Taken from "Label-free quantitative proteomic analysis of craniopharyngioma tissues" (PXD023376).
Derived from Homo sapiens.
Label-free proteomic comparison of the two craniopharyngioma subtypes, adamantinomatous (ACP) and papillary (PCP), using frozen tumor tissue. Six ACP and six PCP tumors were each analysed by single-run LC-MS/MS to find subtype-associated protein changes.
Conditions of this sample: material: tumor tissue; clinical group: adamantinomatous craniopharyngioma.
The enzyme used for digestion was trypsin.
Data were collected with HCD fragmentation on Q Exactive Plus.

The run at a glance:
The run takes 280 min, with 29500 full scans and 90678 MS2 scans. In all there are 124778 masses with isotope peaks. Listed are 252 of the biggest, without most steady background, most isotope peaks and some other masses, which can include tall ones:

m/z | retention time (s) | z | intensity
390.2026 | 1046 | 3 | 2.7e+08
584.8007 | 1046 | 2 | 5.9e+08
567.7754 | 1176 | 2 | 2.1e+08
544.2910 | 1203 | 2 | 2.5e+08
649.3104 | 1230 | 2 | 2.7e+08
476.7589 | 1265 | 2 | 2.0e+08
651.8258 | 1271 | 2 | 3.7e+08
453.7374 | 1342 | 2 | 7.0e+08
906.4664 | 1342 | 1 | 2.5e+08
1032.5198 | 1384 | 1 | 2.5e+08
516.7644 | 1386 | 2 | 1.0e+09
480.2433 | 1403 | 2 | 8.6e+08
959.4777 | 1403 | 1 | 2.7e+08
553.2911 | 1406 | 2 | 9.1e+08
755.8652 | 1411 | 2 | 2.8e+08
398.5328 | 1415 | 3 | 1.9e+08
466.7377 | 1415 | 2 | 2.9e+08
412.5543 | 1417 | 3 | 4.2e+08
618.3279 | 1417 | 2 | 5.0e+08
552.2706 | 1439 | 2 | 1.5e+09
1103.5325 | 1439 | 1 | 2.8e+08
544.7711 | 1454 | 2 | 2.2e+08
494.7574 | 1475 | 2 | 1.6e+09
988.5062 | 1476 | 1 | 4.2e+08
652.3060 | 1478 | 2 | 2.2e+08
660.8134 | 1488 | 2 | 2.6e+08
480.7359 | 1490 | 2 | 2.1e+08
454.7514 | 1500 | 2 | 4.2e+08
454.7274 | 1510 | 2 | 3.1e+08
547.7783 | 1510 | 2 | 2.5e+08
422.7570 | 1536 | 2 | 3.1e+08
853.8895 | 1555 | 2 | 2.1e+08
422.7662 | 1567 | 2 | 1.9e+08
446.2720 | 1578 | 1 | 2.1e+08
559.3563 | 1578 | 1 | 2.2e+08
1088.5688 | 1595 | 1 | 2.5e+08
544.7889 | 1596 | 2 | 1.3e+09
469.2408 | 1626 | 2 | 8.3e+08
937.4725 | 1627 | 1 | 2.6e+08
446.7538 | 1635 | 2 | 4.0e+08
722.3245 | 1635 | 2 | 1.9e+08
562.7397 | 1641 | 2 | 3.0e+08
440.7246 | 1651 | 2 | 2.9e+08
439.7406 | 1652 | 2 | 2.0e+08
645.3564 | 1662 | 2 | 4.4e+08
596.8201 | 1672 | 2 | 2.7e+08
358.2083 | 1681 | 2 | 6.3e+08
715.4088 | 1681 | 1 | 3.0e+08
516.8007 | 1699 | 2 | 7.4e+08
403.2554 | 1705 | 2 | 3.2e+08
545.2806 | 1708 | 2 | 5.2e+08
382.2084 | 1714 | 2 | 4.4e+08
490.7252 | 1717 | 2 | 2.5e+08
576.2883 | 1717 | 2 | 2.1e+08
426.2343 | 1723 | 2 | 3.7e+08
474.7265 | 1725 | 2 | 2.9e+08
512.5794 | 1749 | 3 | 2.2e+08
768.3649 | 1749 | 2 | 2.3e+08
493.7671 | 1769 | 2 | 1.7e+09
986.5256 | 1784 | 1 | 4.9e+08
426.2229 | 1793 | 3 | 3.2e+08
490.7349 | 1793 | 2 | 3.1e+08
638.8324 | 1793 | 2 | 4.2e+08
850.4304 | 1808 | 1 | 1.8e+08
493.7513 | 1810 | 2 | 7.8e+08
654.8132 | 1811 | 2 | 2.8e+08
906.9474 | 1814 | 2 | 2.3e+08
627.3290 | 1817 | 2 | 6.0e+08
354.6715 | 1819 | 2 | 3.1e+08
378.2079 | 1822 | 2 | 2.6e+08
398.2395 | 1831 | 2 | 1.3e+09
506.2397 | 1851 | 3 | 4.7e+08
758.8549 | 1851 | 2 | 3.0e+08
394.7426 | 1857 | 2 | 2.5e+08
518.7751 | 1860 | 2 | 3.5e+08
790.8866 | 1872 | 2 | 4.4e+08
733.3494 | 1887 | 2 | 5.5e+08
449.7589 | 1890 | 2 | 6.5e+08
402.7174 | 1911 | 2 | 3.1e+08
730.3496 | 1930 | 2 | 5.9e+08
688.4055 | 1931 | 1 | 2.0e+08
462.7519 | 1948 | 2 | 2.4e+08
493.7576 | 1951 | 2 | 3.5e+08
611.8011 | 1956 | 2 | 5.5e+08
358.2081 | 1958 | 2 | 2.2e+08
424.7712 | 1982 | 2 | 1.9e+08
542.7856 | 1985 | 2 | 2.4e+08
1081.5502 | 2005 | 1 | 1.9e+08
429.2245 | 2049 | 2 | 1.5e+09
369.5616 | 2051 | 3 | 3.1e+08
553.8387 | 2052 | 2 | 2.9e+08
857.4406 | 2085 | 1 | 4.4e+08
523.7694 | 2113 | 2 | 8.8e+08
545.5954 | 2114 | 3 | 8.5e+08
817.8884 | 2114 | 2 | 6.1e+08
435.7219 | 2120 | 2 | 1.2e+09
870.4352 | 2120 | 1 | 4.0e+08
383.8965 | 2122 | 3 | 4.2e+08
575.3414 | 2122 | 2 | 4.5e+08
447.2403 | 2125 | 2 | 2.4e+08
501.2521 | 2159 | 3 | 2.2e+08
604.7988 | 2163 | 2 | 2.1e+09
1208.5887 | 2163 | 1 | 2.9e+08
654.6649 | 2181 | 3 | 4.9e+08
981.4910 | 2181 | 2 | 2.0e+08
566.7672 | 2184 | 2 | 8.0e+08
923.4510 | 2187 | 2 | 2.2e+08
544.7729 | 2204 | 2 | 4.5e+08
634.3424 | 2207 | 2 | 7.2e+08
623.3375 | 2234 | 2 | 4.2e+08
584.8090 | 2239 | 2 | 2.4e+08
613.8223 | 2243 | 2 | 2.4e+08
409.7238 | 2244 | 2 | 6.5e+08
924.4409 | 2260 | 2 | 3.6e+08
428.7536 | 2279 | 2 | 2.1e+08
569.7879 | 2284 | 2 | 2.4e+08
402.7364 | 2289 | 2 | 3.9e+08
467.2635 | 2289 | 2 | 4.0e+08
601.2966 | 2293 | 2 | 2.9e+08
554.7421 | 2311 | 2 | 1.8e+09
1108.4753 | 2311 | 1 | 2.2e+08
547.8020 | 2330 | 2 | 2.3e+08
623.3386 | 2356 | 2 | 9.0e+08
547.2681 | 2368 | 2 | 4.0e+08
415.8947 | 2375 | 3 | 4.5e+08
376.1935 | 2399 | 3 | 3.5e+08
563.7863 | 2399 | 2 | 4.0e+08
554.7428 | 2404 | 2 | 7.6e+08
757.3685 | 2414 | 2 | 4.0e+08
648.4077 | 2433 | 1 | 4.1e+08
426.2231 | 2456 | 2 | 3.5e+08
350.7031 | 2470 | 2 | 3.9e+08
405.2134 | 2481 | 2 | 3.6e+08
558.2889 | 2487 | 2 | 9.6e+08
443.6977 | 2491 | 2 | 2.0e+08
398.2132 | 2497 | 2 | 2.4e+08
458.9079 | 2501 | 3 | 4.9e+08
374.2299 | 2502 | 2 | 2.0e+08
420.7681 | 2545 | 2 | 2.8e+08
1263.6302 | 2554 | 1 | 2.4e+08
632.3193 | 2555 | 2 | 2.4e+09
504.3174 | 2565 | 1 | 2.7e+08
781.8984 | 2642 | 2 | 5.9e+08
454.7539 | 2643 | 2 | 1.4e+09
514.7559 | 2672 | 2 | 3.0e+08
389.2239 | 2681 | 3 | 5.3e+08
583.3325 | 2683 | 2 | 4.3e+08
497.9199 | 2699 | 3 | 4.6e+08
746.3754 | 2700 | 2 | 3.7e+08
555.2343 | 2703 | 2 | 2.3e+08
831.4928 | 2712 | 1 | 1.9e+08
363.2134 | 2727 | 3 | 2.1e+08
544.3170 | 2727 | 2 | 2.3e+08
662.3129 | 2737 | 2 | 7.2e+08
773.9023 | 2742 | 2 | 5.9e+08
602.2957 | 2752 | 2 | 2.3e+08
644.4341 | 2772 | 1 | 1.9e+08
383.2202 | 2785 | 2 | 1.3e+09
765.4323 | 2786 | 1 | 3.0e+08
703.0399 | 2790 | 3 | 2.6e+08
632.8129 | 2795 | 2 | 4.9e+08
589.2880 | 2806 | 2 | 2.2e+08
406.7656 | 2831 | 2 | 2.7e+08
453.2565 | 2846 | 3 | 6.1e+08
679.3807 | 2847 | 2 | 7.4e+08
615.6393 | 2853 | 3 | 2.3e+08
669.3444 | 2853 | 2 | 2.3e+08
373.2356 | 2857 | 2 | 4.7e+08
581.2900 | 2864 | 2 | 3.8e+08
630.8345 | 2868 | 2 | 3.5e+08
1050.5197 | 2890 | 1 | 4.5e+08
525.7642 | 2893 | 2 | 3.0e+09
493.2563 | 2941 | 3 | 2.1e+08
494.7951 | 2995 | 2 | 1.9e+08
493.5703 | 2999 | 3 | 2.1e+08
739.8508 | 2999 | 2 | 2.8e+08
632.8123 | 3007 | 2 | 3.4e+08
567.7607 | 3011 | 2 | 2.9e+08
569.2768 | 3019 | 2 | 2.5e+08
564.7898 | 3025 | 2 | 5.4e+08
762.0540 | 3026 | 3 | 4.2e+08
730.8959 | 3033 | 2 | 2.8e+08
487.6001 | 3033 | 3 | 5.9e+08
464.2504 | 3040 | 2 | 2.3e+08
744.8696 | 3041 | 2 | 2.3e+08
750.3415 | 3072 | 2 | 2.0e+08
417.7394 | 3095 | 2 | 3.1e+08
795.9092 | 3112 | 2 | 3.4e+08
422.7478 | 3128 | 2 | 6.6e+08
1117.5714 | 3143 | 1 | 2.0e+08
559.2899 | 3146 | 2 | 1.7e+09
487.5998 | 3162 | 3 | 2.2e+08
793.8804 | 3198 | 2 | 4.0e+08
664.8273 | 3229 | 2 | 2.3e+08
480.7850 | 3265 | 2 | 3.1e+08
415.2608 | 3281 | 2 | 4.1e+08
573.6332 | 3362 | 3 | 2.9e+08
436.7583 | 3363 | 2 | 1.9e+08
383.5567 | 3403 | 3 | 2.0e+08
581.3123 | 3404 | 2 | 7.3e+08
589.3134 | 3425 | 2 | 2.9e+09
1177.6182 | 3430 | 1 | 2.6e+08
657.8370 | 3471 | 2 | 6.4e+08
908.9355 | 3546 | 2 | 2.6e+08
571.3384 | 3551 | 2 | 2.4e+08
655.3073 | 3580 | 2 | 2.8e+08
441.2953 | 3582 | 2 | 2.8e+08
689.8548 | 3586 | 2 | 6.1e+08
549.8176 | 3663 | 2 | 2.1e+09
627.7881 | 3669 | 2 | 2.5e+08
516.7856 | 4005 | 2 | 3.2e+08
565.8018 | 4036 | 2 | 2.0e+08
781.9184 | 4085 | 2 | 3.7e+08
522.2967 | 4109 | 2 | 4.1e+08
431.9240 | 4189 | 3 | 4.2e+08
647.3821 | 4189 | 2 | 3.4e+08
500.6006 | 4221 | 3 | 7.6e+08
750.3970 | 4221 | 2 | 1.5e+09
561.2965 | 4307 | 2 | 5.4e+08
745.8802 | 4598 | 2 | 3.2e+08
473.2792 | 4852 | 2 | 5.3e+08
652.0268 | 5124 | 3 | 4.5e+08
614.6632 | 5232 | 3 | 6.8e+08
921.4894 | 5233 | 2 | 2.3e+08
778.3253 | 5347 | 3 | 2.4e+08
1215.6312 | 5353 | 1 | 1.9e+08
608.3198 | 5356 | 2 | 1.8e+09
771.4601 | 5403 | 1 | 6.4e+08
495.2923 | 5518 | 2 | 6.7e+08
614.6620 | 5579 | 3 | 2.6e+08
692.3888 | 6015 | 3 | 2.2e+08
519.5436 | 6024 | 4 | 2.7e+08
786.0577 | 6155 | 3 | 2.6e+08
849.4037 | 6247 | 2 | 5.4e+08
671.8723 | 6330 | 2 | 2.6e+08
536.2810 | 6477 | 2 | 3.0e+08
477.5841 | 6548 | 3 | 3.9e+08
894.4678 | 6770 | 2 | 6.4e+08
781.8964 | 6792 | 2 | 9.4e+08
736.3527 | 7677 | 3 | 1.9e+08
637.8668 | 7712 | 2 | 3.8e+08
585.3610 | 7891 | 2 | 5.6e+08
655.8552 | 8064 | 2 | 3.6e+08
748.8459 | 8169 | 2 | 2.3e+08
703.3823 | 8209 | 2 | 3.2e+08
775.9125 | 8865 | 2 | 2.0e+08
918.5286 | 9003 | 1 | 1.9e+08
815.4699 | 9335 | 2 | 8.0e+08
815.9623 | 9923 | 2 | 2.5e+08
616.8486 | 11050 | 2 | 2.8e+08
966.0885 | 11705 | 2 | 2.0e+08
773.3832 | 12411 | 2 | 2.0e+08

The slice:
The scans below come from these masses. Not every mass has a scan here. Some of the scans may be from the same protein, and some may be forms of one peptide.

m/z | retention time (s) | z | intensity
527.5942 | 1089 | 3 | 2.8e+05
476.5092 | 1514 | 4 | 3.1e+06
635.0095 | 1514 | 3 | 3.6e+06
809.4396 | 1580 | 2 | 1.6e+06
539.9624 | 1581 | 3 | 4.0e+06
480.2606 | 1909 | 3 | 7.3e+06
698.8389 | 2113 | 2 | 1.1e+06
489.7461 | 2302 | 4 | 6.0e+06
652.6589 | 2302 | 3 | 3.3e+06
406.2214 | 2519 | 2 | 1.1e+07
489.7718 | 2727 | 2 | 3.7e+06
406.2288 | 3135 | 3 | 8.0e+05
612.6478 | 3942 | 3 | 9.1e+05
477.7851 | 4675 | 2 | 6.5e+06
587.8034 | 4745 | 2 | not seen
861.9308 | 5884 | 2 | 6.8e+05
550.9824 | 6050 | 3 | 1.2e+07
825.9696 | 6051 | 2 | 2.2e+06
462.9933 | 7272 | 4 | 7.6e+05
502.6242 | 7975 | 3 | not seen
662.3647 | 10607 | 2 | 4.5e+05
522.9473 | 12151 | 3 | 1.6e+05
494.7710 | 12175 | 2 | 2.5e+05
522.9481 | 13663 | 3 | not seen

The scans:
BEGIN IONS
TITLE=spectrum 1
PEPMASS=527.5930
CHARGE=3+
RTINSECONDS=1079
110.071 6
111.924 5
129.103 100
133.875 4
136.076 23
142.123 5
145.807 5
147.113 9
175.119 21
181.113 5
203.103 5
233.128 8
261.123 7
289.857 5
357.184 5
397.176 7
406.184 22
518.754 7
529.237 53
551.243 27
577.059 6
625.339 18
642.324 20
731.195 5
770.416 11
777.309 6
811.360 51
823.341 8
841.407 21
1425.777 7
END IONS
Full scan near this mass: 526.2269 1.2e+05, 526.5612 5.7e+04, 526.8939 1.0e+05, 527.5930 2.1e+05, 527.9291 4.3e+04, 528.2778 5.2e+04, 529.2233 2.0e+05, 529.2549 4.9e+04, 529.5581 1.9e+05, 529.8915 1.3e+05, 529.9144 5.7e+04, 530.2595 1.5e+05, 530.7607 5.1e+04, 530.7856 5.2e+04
Suggested sequence: RAEGDIKPYSSSDR - strong, 90%
Protein: Alpha-tubulin N-acetyltransferase 1 (ATAT1, Q5SQI0)
Matched peaks:
ion	m/z
imm Y	136.076
y1	175.119
internal-PY-CO	233.128
internal-PY	261.123
b3	357.184
y7(2+)	406.184
b5	529.237
y5	551.243
b6	642.324
b7	770.416
y7	811.360

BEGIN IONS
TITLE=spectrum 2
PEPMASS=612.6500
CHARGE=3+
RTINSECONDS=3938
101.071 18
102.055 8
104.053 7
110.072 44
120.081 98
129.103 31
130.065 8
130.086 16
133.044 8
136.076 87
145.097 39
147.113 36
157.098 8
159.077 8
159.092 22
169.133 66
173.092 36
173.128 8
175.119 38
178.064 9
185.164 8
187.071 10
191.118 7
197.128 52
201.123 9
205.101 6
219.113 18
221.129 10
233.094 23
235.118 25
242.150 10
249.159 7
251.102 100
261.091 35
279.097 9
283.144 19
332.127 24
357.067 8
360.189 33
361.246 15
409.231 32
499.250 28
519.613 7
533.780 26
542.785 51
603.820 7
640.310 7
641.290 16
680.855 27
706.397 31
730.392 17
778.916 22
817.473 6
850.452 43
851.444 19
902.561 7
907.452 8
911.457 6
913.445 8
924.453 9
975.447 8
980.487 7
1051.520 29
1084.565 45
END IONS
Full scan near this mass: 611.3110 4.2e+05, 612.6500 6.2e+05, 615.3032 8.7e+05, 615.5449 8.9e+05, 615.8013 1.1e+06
Suggested sequence: DYPVYLPHGSPTVPHR with an M+1 precursor - very strong, 99%
Protein: Protein fuzzy homolog (FUZ, Q9BT04)
Matched peaks:
ion	m/z
imm H	110.072
imm Y	136.076
internal-PV-CO	169.133
internal-TV-CO	173.128
y1	175.119
internal-PV	197.128
internal-TV	201.123
internal-PH	235.118
a2	251.102
b2	279.097
internal-YPV	360.189
y3	409.231
y14(3+)	519.613
y10-H2O(2+)	533.780
y10(2+)	542.785
y12(2+)	680.855
y6	706.397
y13(2+)	730.392
y14(2+)	778.916
y8	850.452
y15-H2O(2+)	851.444
y10	1084.565

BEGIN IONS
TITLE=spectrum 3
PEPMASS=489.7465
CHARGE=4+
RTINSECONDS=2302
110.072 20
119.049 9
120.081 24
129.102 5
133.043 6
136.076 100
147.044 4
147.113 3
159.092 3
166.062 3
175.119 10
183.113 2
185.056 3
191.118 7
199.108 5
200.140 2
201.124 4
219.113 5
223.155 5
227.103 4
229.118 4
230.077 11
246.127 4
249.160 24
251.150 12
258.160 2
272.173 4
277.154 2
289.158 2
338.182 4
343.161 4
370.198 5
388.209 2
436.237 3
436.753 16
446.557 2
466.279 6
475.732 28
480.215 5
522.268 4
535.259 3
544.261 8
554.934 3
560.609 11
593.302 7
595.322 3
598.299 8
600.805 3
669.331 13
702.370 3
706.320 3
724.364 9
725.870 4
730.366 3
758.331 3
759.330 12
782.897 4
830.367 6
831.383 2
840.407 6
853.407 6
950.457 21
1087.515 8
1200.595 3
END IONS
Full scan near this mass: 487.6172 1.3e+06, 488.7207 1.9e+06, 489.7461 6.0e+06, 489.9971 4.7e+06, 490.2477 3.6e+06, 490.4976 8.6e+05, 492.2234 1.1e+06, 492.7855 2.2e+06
Suggested sequence: YLDNIHLHPEEEKYR - very strong, 99%
Protein: UBX domain-containing protein 6 (UBXN6, Q9BZV1)
Matched peaks:
ion	m/z
imm H	110.072
imm Y	136.076
y1	175.119
y4(3+)	199.108
internal-LD-CO	201.124
internal-IH-CO	223.155
internal-PE	227.103
internal-LD	229.118
internal-DN	230.077
a2	249.160
internal-IH	251.150
b2	277.154
y4-H2O(2+)	289.158
y2	338.182
internal-LDN	343.161
internal-HLH	388.209
y10(3+)	446.557
y3	466.279
y7(2+)	475.732
y12(3+)	522.268
y8-H2O(2+)	535.259
y8(2+)	544.261
y13(3+)	560.609
y4	595.322
y14(3+)	598.299
y9(2+)	600.805
y10(2+)	669.331
y5	724.364
y11(2+)	725.870
y12(2+)	782.897
y13(2+)	840.407
y6	853.407
y7	950.457
y8	1087.515
y9	1200.595

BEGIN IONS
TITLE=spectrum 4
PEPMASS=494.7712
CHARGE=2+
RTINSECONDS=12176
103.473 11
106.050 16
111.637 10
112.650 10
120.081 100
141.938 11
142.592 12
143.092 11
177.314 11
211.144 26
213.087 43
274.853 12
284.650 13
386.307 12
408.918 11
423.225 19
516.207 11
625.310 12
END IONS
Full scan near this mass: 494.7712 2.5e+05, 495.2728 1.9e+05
Suggested sequence: unidentified

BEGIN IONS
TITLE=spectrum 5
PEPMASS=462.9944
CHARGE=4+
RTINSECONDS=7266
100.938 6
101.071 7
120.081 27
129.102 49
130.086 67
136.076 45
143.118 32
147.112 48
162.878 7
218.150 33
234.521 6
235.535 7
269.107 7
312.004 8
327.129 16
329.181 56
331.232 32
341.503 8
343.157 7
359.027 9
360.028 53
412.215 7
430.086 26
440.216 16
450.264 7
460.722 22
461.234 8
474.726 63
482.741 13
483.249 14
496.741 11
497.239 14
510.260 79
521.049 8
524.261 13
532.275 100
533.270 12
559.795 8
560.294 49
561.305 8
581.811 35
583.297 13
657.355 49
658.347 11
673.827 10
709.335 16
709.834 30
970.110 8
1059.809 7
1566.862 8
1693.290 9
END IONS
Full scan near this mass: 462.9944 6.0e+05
Suggested sequence: KEVGKDVWM[Oxidation]PVTSASAK - very weak, 25% or KADPMFTGKAEP[Oxidation]EILGK with an M+1 precursor - very weak, 15% or KADPM[Oxidation]FTGKAEPEILGK with an M+1 precursor - very weak, 10%
Matched peaks for the leading candidate:
ion	m/z
y1-H2O	129.102
y1-NH3	130.086
y1	147.112
y2	218.150
b6(2+)	329.181
b6	657.355

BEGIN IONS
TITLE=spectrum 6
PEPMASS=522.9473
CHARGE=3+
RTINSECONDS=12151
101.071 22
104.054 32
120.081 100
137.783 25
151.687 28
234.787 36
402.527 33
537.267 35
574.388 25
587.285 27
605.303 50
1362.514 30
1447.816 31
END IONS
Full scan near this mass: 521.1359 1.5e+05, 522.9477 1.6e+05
Suggested sequence: VTRASVLDFC[Carbamidomethyl]KNR with an M+1 precursor - weak, 55%
Protein: Solute carrier family 22 member 14 (SLC22A14, Q9Y267), if the peptide is right
Matched peaks:
ion	m/z
imm F	120.081
y10(2+)	605.303

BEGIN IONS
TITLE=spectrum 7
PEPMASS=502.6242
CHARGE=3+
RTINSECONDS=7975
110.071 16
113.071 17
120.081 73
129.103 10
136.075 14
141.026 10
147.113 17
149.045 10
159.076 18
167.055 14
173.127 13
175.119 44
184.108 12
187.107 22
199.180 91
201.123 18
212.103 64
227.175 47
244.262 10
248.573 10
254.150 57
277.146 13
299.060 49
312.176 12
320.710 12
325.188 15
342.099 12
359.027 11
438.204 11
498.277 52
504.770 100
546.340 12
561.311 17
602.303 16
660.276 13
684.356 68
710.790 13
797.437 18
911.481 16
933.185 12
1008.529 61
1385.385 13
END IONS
Suggested sequence: GTLILPNLWSVHR - very strong, 99%
Protein: Cytochrome P450 2U1 (CYP2U1, Q7Z449)
Matched peaks:
ion	m/z
imm H	110.071
b2	159.076
y1	175.119
internal-PN-CO	184.108
internal-SV	187.107
internal-LI-CO	199.180
internal-PN	212.103
internal-LI	227.175
b3-H2O	254.150
y2	312.176
internal-LPN	325.188
y4	498.277
y8(2+)	504.770
y9(2+)	561.311
y5	684.356
y6	797.437
y7	911.481
y8	1008.529

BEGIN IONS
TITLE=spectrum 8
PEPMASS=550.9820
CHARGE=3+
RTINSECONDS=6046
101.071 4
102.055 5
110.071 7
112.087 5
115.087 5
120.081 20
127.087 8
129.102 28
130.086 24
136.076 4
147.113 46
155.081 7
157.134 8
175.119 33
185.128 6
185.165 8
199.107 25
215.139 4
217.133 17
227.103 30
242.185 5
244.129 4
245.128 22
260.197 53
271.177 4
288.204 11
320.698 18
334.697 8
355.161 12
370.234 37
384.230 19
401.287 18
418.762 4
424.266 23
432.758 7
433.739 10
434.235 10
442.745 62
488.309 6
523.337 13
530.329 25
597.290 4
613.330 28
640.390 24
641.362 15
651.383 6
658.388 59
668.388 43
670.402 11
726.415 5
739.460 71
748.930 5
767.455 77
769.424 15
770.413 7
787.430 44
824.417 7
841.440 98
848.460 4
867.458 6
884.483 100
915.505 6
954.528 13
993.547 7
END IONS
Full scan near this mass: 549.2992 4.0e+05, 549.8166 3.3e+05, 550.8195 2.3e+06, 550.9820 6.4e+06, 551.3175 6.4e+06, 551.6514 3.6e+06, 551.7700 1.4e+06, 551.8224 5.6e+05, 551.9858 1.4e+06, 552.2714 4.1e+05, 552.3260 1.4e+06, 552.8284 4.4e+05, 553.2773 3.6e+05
Suggested sequence: GPLRPFVPEQELLR - very strong, 99%
Protein: Alpha-tubulin N-acetyltransferase 1 (ATAT1, Q5SQI0)
Matched peaks:
ion	m/z
imm Q	101.071
imm E	102.055
imm R-NH3	112.087
imm F	120.081
a2	127.087
b2	155.081
y1	175.119
internal-PE-CO	199.107
internal-PF-CO	217.133
internal-PE	227.103
internal-PF	245.128
y2-NH3	271.177
y2	288.204
b6(2+)	334.697
internal-PEQ	355.161
b7(2+)	384.230
y3	401.287
b4	424.266
b8(2+)	432.758
y7-H2O(2+)	433.739
y7-NH3(2+)	434.235
y7(2+)	442.745
y4	530.329
internal-PEQEL	597.290
a6	640.390
y5-NH3	641.362
y5	658.388
b6	668.388
a7	739.460
y12(2+)	748.930
b7	767.455
y6-H2O	769.424
y6	787.430
y7-NH3	867.458
y7	884.483
b9	993.547
Likely also present: RLEVDIDIK, charge 2, m/z 550.82; its peaks: y1 147.113, y2 260.197, y4 488.309, b5 613.330, b6 726.415, b7 841.440, b8 954.528

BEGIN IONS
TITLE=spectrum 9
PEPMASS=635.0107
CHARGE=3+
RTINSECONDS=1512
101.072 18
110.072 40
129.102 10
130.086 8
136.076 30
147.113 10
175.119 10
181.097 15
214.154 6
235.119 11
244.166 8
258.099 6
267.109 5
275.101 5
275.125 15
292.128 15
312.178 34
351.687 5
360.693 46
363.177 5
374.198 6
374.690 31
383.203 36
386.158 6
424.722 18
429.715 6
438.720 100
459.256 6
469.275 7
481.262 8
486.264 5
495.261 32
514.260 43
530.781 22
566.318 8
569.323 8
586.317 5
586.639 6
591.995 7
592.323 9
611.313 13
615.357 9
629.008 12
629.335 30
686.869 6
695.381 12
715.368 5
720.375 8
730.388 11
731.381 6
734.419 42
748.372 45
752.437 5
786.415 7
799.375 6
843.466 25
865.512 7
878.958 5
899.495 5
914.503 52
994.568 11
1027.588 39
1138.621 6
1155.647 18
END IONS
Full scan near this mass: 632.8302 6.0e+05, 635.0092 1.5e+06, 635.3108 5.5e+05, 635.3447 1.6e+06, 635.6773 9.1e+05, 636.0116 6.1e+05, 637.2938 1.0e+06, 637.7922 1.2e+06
Suggested sequence: ERVEPHQLAIDRPSQK - very strong, 99%
Protein: Alpha-tubulin N-acetyltransferase 1 (ATAT1, Q5SQI0)
Matched peaks:
ion	m/z
imm Q	101.072
imm H	110.072
y1-H2O	129.102
y1-NH3	130.086
y1	147.113
internal-PH	235.119
internal-PHQ	363.177
b6(2+)	374.690
b7-H2O(2+)	429.715
b7(2+)	438.720
y4	459.256
a4	486.264
b8(2+)	495.261
b4	514.260
b9(2+)	530.781
y10-H2O(2+)	569.323
y15(3+)	591.995
b5	611.313
y5	615.357
p-H2O(3+)	629.008
p-NH3(3+)	629.335
y12-NH3(2+)	686.869
y12(2+)	695.381
a6	720.375
y6	730.388
b6	748.372
y7	843.466
b15(2+)	878.958
y8	914.503
y9	1027.588
y10-NH3	1138.621
y10	1155.647

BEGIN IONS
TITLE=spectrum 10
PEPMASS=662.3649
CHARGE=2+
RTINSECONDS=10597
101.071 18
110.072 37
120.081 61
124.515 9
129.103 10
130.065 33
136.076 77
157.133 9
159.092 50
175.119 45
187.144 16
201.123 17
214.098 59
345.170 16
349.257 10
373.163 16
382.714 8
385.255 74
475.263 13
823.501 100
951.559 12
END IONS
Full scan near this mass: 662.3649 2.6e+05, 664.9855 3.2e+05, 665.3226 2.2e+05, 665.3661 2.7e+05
Suggested sequence: WWQPLLDPLR - strong, 90%
Protein: Protein fuzzy homolog (FUZ, Q9BT04)
Matched peaks:
ion	m/z
imm Q	101.071
imm W	159.092
y1	175.119
a2	345.170
b2	373.163
y3	385.255
y7	823.501
y8	951.559

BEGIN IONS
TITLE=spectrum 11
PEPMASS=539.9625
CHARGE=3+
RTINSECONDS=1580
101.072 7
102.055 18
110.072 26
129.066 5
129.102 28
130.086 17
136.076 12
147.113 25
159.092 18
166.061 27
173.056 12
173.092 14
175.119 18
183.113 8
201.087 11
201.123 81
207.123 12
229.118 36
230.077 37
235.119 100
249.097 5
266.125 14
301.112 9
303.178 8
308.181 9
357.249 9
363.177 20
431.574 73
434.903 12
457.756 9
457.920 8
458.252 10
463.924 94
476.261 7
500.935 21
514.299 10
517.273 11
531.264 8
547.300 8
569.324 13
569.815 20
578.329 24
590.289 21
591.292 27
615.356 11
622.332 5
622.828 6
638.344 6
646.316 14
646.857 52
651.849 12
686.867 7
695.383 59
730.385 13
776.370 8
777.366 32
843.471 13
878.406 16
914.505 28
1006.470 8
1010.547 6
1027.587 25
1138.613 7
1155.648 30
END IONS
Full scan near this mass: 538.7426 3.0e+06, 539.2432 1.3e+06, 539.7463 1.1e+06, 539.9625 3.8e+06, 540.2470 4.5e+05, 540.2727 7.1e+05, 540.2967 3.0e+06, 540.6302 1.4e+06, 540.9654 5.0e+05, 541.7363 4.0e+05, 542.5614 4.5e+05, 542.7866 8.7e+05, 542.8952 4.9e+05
Relative to scan 9, the neutral mass is about 285.14 Da lighter. Shared peaks include scan 9's y1, y5, y6, y7, y8, y9, y10 and y12(2+). Moved by the same mass: scan 9's b4 to 229.118 (b2 here).
Suggested sequence: VEPHQLAIDRPSQK - very strong, 99%
Protein: Alpha-tubulin N-acetyltransferase 1 (ATAT1, Q5SQI0)
Matched peaks:
ion	m/z
imm Q	101.072
imm E	102.055
imm H	110.072
y1-H2O	129.102
y1-NH3	130.086
y1	147.113
y3-NH3(2+)	173.092
a2	201.123
internal-PH-CO	207.123
b2	229.118
internal-PH	235.119
internal-HQ	266.125
y5(2+)	308.181
internal-PHQ	363.177
y11(3+)	431.574
y8(2+)	457.756
y12(3+)	463.924
internal-PHQL	476.261
y9(2+)	514.299
internal-PHQLA	547.300
y10-H2O(2+)	569.324
y10-NH3(2+)	569.815
y10(2+)	578.329
b5	591.292
y5	615.356
y11-NH3(2+)	638.344
y11(2+)	646.857
y12-NH3(2+)	686.867
y12(2+)	695.383
y6	730.385
y7	843.471
y8	914.505
y9	1027.587
y10-NH3	1138.613
y10	1155.648
Likely also present: DGGAWGTEQR, charge 2, m/z 538.74; its peaks: b2 173.056, y1 175.119, b3 230.077, b4 301.112, y2 303.178, y5 590.289, y6 776.370

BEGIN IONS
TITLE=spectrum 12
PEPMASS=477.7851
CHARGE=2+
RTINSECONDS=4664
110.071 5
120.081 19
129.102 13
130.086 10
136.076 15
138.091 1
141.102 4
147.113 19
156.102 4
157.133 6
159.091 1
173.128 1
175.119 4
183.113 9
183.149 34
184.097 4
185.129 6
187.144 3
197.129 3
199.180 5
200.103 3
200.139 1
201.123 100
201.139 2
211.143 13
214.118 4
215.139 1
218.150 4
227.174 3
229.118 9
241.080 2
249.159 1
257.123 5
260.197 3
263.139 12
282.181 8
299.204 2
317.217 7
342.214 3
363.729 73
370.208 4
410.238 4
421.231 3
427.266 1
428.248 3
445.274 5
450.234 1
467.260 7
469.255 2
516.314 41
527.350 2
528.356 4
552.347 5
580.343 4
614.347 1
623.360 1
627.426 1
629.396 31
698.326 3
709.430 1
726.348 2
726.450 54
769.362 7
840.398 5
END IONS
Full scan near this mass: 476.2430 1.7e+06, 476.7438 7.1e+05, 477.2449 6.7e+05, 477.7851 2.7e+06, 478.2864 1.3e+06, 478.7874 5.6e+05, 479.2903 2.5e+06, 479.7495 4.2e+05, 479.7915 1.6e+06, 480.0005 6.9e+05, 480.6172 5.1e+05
Suggested sequence: DLPLAQGIK - very strong, 99%
Protein: Alpha-aminoadipic semialdehyde dehydrogenase (ALDH7A1, P49419)
Matched peaks:
ion	m/z
y1-H2O	129.102
y1-NH3	130.086
y1	147.113
internal-LA-CO	157.133
internal-LP-CO	183.149
internal-LA	185.129
internal-AQ	200.103
a2	201.123
internal-LP	211.143
b2	229.118
internal-AQG	257.123
y2	260.197
internal-PLA	282.181
y3	317.217
y7(2+)	363.729
internal-LAQG	370.208
internal-PLAQ	410.238
y4-H2O	427.266
y4-NH3	428.248
y4	445.274
internal-PLAQG	467.260
y5	516.314
internal-PLAQGI	580.343
y6	629.396
y7-NH3	709.430
y7	726.450

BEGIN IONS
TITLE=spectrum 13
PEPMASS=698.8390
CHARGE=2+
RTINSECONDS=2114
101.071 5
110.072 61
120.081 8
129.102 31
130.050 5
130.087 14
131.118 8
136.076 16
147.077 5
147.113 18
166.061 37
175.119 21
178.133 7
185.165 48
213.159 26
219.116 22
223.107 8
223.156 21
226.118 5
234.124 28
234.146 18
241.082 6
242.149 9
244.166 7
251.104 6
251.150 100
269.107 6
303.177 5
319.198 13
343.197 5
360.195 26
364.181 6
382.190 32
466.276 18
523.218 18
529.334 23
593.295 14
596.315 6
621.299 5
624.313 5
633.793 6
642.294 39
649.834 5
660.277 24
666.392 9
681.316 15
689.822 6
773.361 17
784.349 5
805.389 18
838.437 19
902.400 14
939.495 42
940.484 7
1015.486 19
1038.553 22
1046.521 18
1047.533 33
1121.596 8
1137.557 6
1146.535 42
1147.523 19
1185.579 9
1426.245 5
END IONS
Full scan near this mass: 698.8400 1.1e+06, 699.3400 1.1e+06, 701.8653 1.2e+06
Suggested sequence: LHMLELHC[Carbamidomethyl]ESK - very strong, 99%
Protein: Neural cell adhesion molecule L1-like protein (CHL1, O00533)
Matched peaks:
ion	m/z
imm H	110.072
y1-H2O	129.102
y1-NH3	130.087
y1	147.113
a2	223.156
y2	234.146
b2	251.150
internal-HM	269.107
b6-H2O(2+)	360.195
b3-H2O	364.181
b3	382.190
y4	523.218
b5	624.313
y10(2+)	642.294
y5	660.277
y6	773.361
y7	902.400
y8	1015.486
y9	1146.535
Likely also present: VIM[Oxidation]VTGDHPITAK, charge 2, m/z 699.38; its peaks: b2 213.159, y3 319.198, y5 529.334, y6 666.392, y8 838.437, y9 939.495, y10 1038.553

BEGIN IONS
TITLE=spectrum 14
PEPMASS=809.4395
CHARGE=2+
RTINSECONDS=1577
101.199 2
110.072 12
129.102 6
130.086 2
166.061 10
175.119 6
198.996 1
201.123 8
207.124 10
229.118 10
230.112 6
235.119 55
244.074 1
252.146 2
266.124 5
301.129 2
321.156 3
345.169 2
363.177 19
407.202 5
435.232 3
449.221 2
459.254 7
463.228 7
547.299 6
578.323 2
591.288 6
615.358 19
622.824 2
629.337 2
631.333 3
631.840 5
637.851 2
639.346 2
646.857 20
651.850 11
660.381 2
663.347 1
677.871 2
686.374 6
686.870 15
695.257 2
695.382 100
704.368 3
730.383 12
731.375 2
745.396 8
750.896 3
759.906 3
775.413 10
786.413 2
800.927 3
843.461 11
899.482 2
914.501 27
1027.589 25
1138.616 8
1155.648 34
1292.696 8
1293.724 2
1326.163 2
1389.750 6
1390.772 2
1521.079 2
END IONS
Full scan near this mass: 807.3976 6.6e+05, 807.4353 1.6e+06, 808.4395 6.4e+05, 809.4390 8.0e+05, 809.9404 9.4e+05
The same neutral mass as scan 11, at another charge and at about the same time. Shared peaks include that scan's y6, y7, y8, y9, y10, y10(2+), y11(2+) and y12(2+).
Suggested sequence: VEPHQLAIDRPSQK - very strong, 99%
Protein: Alpha-tubulin N-acetyltransferase 1 (ATAT1, Q5SQI0)
Matched peaks:
ion	m/z
imm H	110.072
y1-H2O	129.102
y1-NH3	130.086
a2	201.123
internal-PH-CO	207.124
b2	229.118
internal-PH	235.119
internal-HQ	266.124
internal-PHQ	363.177
a4	435.232
y4	459.254
b4	463.228
internal-PHQLA	547.299
y10(2+)	578.323
b5	591.288
y5	615.358
y11-H2O(2+)	637.851
y11(2+)	646.857
internal-PHQLAI	660.381
b12-H2O(2+)	663.347
y12-NH3(2+)	686.870
y12(2+)	695.382
b6	704.368
y6	730.383
y13-H2O(2+)	750.896
y13(2+)	759.906
b7	775.413
p-NH3(2+)	800.927
y7	843.461
y8	914.501
y9	1027.589
y10-NH3	1138.616
y10	1155.648
y11	1292.696
y12	1389.750

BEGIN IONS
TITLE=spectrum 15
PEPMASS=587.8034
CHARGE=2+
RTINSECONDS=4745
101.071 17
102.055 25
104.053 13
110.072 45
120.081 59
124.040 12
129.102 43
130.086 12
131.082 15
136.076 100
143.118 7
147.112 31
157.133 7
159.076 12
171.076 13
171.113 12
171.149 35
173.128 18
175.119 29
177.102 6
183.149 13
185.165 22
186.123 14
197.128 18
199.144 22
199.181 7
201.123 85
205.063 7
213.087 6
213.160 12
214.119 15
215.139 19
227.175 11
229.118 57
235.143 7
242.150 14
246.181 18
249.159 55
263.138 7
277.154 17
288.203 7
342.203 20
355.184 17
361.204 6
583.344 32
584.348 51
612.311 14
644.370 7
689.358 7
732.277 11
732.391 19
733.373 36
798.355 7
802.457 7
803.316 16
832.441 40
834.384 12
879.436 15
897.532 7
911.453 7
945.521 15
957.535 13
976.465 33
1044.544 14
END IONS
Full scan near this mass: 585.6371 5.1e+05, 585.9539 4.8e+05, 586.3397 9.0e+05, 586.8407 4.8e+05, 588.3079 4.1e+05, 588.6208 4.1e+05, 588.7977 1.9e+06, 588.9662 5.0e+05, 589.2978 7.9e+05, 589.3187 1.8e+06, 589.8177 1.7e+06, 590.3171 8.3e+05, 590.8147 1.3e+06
Suggested sequence: VVAATEGWWR - strong, 90%
Protein: Protein fuzzy homolog (FUZ, Q9BT04)
Matched peaks:
ion	m/z
imm E	102.055
a2	171.149
y1	175.119
b2	199.144
y2	361.204
y6	834.384
y8	976.465

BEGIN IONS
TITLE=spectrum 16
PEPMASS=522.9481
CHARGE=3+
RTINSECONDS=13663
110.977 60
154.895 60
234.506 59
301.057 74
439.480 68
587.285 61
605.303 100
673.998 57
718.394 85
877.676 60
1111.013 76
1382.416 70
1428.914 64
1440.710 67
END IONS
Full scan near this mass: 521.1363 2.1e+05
Suggested sequence: VTRASVLDFC[Carbamidomethyl]KNR with an M+1 precursor - weak, 40%
Protein: Solute carrier family 22 member 14 (SLC22A14, Q9Y267), if the peptide is right
Matched peaks:
ion	m/z
y10(2+)	605.303

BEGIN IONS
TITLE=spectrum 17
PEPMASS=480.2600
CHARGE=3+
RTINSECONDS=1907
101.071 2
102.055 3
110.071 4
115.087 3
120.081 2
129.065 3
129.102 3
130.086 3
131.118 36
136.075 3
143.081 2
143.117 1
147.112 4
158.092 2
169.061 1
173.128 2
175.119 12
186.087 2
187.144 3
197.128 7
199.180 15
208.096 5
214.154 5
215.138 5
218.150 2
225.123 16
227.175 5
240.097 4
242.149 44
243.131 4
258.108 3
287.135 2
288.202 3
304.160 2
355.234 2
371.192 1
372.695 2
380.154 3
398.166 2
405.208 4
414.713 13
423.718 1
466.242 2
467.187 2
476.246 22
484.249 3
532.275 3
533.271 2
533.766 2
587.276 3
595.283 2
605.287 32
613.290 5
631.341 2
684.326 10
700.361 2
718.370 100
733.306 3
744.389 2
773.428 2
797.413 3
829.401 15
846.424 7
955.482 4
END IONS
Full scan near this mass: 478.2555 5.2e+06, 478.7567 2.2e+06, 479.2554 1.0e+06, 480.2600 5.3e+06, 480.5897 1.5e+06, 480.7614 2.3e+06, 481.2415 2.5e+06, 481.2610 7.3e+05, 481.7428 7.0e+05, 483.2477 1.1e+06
Suggested sequence: LLEQGTLAEEHAK - strong, 90%
Protein: Mitogen-activated protein kinase 4 (MAPK4, P31152)
Matched peaks:
ion	m/z
imm Q	101.071
imm E	102.055
imm H	110.071
y1-H2O	129.102
y1-NH3	130.086
y1	147.112
a2	199.180
y2	218.150
b2	227.175
y4-H2O	466.242
y4	484.249
y10-H2O(2+)	533.271
y5-H2O	595.283
y5	613.290
y6	684.326
y7	797.413
y9	955.482

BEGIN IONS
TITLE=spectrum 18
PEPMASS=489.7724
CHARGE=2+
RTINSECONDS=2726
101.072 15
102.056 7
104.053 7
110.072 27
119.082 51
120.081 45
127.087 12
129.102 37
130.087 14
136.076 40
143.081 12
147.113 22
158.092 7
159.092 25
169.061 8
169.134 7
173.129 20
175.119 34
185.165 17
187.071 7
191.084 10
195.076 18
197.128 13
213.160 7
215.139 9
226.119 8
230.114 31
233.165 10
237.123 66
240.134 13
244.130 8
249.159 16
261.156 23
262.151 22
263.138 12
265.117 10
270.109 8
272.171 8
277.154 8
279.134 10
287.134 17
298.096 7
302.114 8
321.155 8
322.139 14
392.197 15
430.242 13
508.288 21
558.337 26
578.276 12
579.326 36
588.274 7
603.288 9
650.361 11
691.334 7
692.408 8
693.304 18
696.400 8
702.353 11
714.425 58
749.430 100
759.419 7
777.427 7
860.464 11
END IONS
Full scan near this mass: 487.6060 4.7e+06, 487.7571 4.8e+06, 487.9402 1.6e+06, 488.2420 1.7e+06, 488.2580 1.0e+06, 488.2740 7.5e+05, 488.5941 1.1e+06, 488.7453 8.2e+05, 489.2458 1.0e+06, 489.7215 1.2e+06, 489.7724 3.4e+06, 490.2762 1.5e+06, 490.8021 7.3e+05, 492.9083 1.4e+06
Suggested sequence: TQGLAGLYR - very strong, 99%
Protein: Mitochondrial glutamate carrier 2 (SLC25A18, Q9H1K4)
Matched peaks:
ion	m/z
imm Q	101.072
imm Y	136.076
y1-NH3	158.092
y1	175.119
b2	230.114
b3-NH3	270.109
b3	287.134
y2-NH3	321.155
y4	508.288
y5	579.326
y6	692.408
y7	749.430
y8-NH3	860.464

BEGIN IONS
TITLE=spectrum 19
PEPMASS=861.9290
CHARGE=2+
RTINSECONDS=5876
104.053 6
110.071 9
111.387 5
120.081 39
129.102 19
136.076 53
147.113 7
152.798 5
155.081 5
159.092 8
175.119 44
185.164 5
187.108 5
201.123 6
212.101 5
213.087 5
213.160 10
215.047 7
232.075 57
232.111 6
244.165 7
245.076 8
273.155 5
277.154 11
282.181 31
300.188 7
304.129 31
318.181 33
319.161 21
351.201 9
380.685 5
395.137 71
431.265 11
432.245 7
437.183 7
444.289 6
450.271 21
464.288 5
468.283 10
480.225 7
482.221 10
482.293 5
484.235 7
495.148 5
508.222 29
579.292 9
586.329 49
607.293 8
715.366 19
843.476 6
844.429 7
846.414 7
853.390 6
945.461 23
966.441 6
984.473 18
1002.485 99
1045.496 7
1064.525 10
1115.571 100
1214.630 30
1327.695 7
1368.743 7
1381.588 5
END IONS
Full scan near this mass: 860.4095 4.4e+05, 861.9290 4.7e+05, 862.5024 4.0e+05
Suggested sequence: AC[Carbamidomethyl]YLVLGTEEPGTGVR with an M+1 precursor - very strong, 99%
Protein: Protein fuzzy homolog (FUZ, Q9BT04)
Matched peaks:
ion	m/z
imm Y	136.076
internal-PG	155.081
y1	175.119
internal-LV-CO	185.164
internal-LV	213.160
b2	232.075
internal-YL	277.154
b3	395.137
internal-C[Carbamidomethyl]YL	437.183
a4	480.225
b4	508.222
a5	579.292
y6	586.329
b5	607.293
y7	715.366
y9	945.461
y10-H2O	984.473
y10	1002.485
y11	1115.571
y12	1214.630

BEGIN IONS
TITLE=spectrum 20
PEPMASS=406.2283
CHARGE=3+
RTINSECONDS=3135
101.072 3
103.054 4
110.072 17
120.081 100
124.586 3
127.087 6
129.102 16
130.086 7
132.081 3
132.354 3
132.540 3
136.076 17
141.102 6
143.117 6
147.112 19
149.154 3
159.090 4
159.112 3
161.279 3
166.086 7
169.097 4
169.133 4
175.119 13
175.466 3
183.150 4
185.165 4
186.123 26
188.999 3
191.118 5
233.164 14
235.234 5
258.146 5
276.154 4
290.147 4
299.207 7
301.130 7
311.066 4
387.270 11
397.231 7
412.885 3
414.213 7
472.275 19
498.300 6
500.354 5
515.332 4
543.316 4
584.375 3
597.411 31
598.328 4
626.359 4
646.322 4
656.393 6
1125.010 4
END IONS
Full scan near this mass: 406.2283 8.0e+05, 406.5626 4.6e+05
Suggested sequence: FIYHLAPVEK - strong, 95%
Protein: Spermatogenesis-associated protein 6 (SPATA6, Q9NWH7)
Matched peaks:
ion	m/z
imm H	110.072
imm F	120.081
y1-H2O	129.102
y1-NH3	130.086
imm Y	136.076
internal-AP-CO	141.102
y1	147.112
internal-AP	169.097
a2	233.164
y2-H2O	258.146
y2	276.154
internal-YH	301.130
y7(2+)	397.231
internal-IYH	414.213
y4	472.275
y5	543.316
y6	656.393

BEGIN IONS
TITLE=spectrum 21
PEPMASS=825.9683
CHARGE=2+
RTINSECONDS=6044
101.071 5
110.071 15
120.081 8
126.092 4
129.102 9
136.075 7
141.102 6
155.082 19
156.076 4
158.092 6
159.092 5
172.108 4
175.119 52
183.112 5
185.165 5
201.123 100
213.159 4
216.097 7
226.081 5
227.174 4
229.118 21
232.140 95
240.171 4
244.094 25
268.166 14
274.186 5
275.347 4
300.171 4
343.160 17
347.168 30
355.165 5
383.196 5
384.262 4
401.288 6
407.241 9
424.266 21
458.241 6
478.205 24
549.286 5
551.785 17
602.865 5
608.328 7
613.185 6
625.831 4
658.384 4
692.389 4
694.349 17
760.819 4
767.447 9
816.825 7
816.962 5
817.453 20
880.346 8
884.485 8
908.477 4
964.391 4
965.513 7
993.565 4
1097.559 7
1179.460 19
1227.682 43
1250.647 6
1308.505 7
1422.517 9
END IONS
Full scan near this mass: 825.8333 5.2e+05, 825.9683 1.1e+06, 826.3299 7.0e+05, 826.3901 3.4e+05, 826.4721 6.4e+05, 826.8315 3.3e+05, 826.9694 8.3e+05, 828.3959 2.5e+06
The same neutral mass as scan 8, in a different charge state and at about the same time. Recurring here: scan 8's b2, b4, b7, b9, y1, y3, y5 and y7.
Suggested sequence: GPLRPFVPEQELLR - very strong, 99%
Protein: Alpha-tubulin N-acetyltransferase 1 (ATAT1, Q5SQI0)
Matched peaks:
ion	m/z
imm Q	101.071
imm F	120.081
b2	155.082
y1-NH3	158.092
y1	175.119
a3	240.171
b3	268.166
y3-NH3	384.262
y3	401.288
b4-NH3	407.241
b4	424.266
b11(2+)	625.831
y5	658.384
y11(2+)	692.389
b7	767.447
p-H2O(2+)	816.962
p-NH3(2+)	817.453
y7	884.485
b9	993.565
y10	1227.682
b11	1250.647

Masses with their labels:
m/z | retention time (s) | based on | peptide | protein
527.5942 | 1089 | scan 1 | RAEGDIKPYSSSDR | ATAT1
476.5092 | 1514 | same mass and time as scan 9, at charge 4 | ERVEPHQLAIDRPSQK | ATAT1
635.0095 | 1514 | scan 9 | ERVEPHQLAIDRPSQK | ATAT1
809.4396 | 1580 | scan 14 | VEPHQLAIDRPSQK | ATAT1
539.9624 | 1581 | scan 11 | VEPHQLAIDRPSQK | ATAT1
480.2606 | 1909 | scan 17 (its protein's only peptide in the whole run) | LLEQGTLAEEHAK | MAPK4 (rests on one peptide)
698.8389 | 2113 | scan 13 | LHMLELHC[Carbamidomethyl]ESK | CHL1
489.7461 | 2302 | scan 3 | YLDNIHLHPEEEKYR | UBXN6
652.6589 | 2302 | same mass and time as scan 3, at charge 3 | YLDNIHLHPEEEKYR | UBXN6
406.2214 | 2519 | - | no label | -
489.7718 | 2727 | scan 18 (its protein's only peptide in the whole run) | TQGLAGLYR | SLC25A18 (rests on one peptide)
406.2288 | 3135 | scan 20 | FIYHLAPVEK | SPATA6
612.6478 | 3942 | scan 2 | DYPVYLPHGSPTVPHR with an M+1 precursor | FUZ
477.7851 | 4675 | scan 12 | DLPLAQGIK | ALDH7A1
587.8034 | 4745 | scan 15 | VVAATEGWWR | FUZ
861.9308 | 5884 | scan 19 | AC[Carbamidomethyl]YLVLGTEEPGTGVR with an M+1 precursor | FUZ
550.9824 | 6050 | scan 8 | GPLRPFVPEQELLR | ATAT1
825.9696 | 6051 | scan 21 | GPLRPFVPEQELLR | ATAT1
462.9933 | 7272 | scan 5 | KEVGKDVWM[Oxidation]PVTSASAK (only a guess) | -
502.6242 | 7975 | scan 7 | GTLILPNLWSVHR | CYP2U1
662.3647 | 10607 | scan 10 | WWQPLLDPLR | FUZ
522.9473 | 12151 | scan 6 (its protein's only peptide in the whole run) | VTRASVLDFC[Carbamidomethyl]KNR with an M+1 precursor (uncertain) | SLC22A14, if the peptide is right (rests on one peptide)
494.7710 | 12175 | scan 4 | no label | -
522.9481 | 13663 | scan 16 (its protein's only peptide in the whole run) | VTRASVLDFC[Carbamidomethyl]KNR with an M+1 precursor (only a guess) | SLC22A14, if the peptide is right (rests on one peptide)

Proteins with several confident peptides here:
- Scans 1, 8, 9, 11, 14 and 21: 4 peptides of Alpha-tubulin N-acetyltransferase 1 (ATAT1, Q5SQI0). These scans cover residues 147-162, 227-240 and 280-293 of its 421 residues.
- Scans 2, 10, 15 and 19: 4 peptides of Protein fuzzy homolog (FUZ, Q9BT04). These scans cover residues 187-196, 219-234, 267-276 and 364-379 of its 418 residues.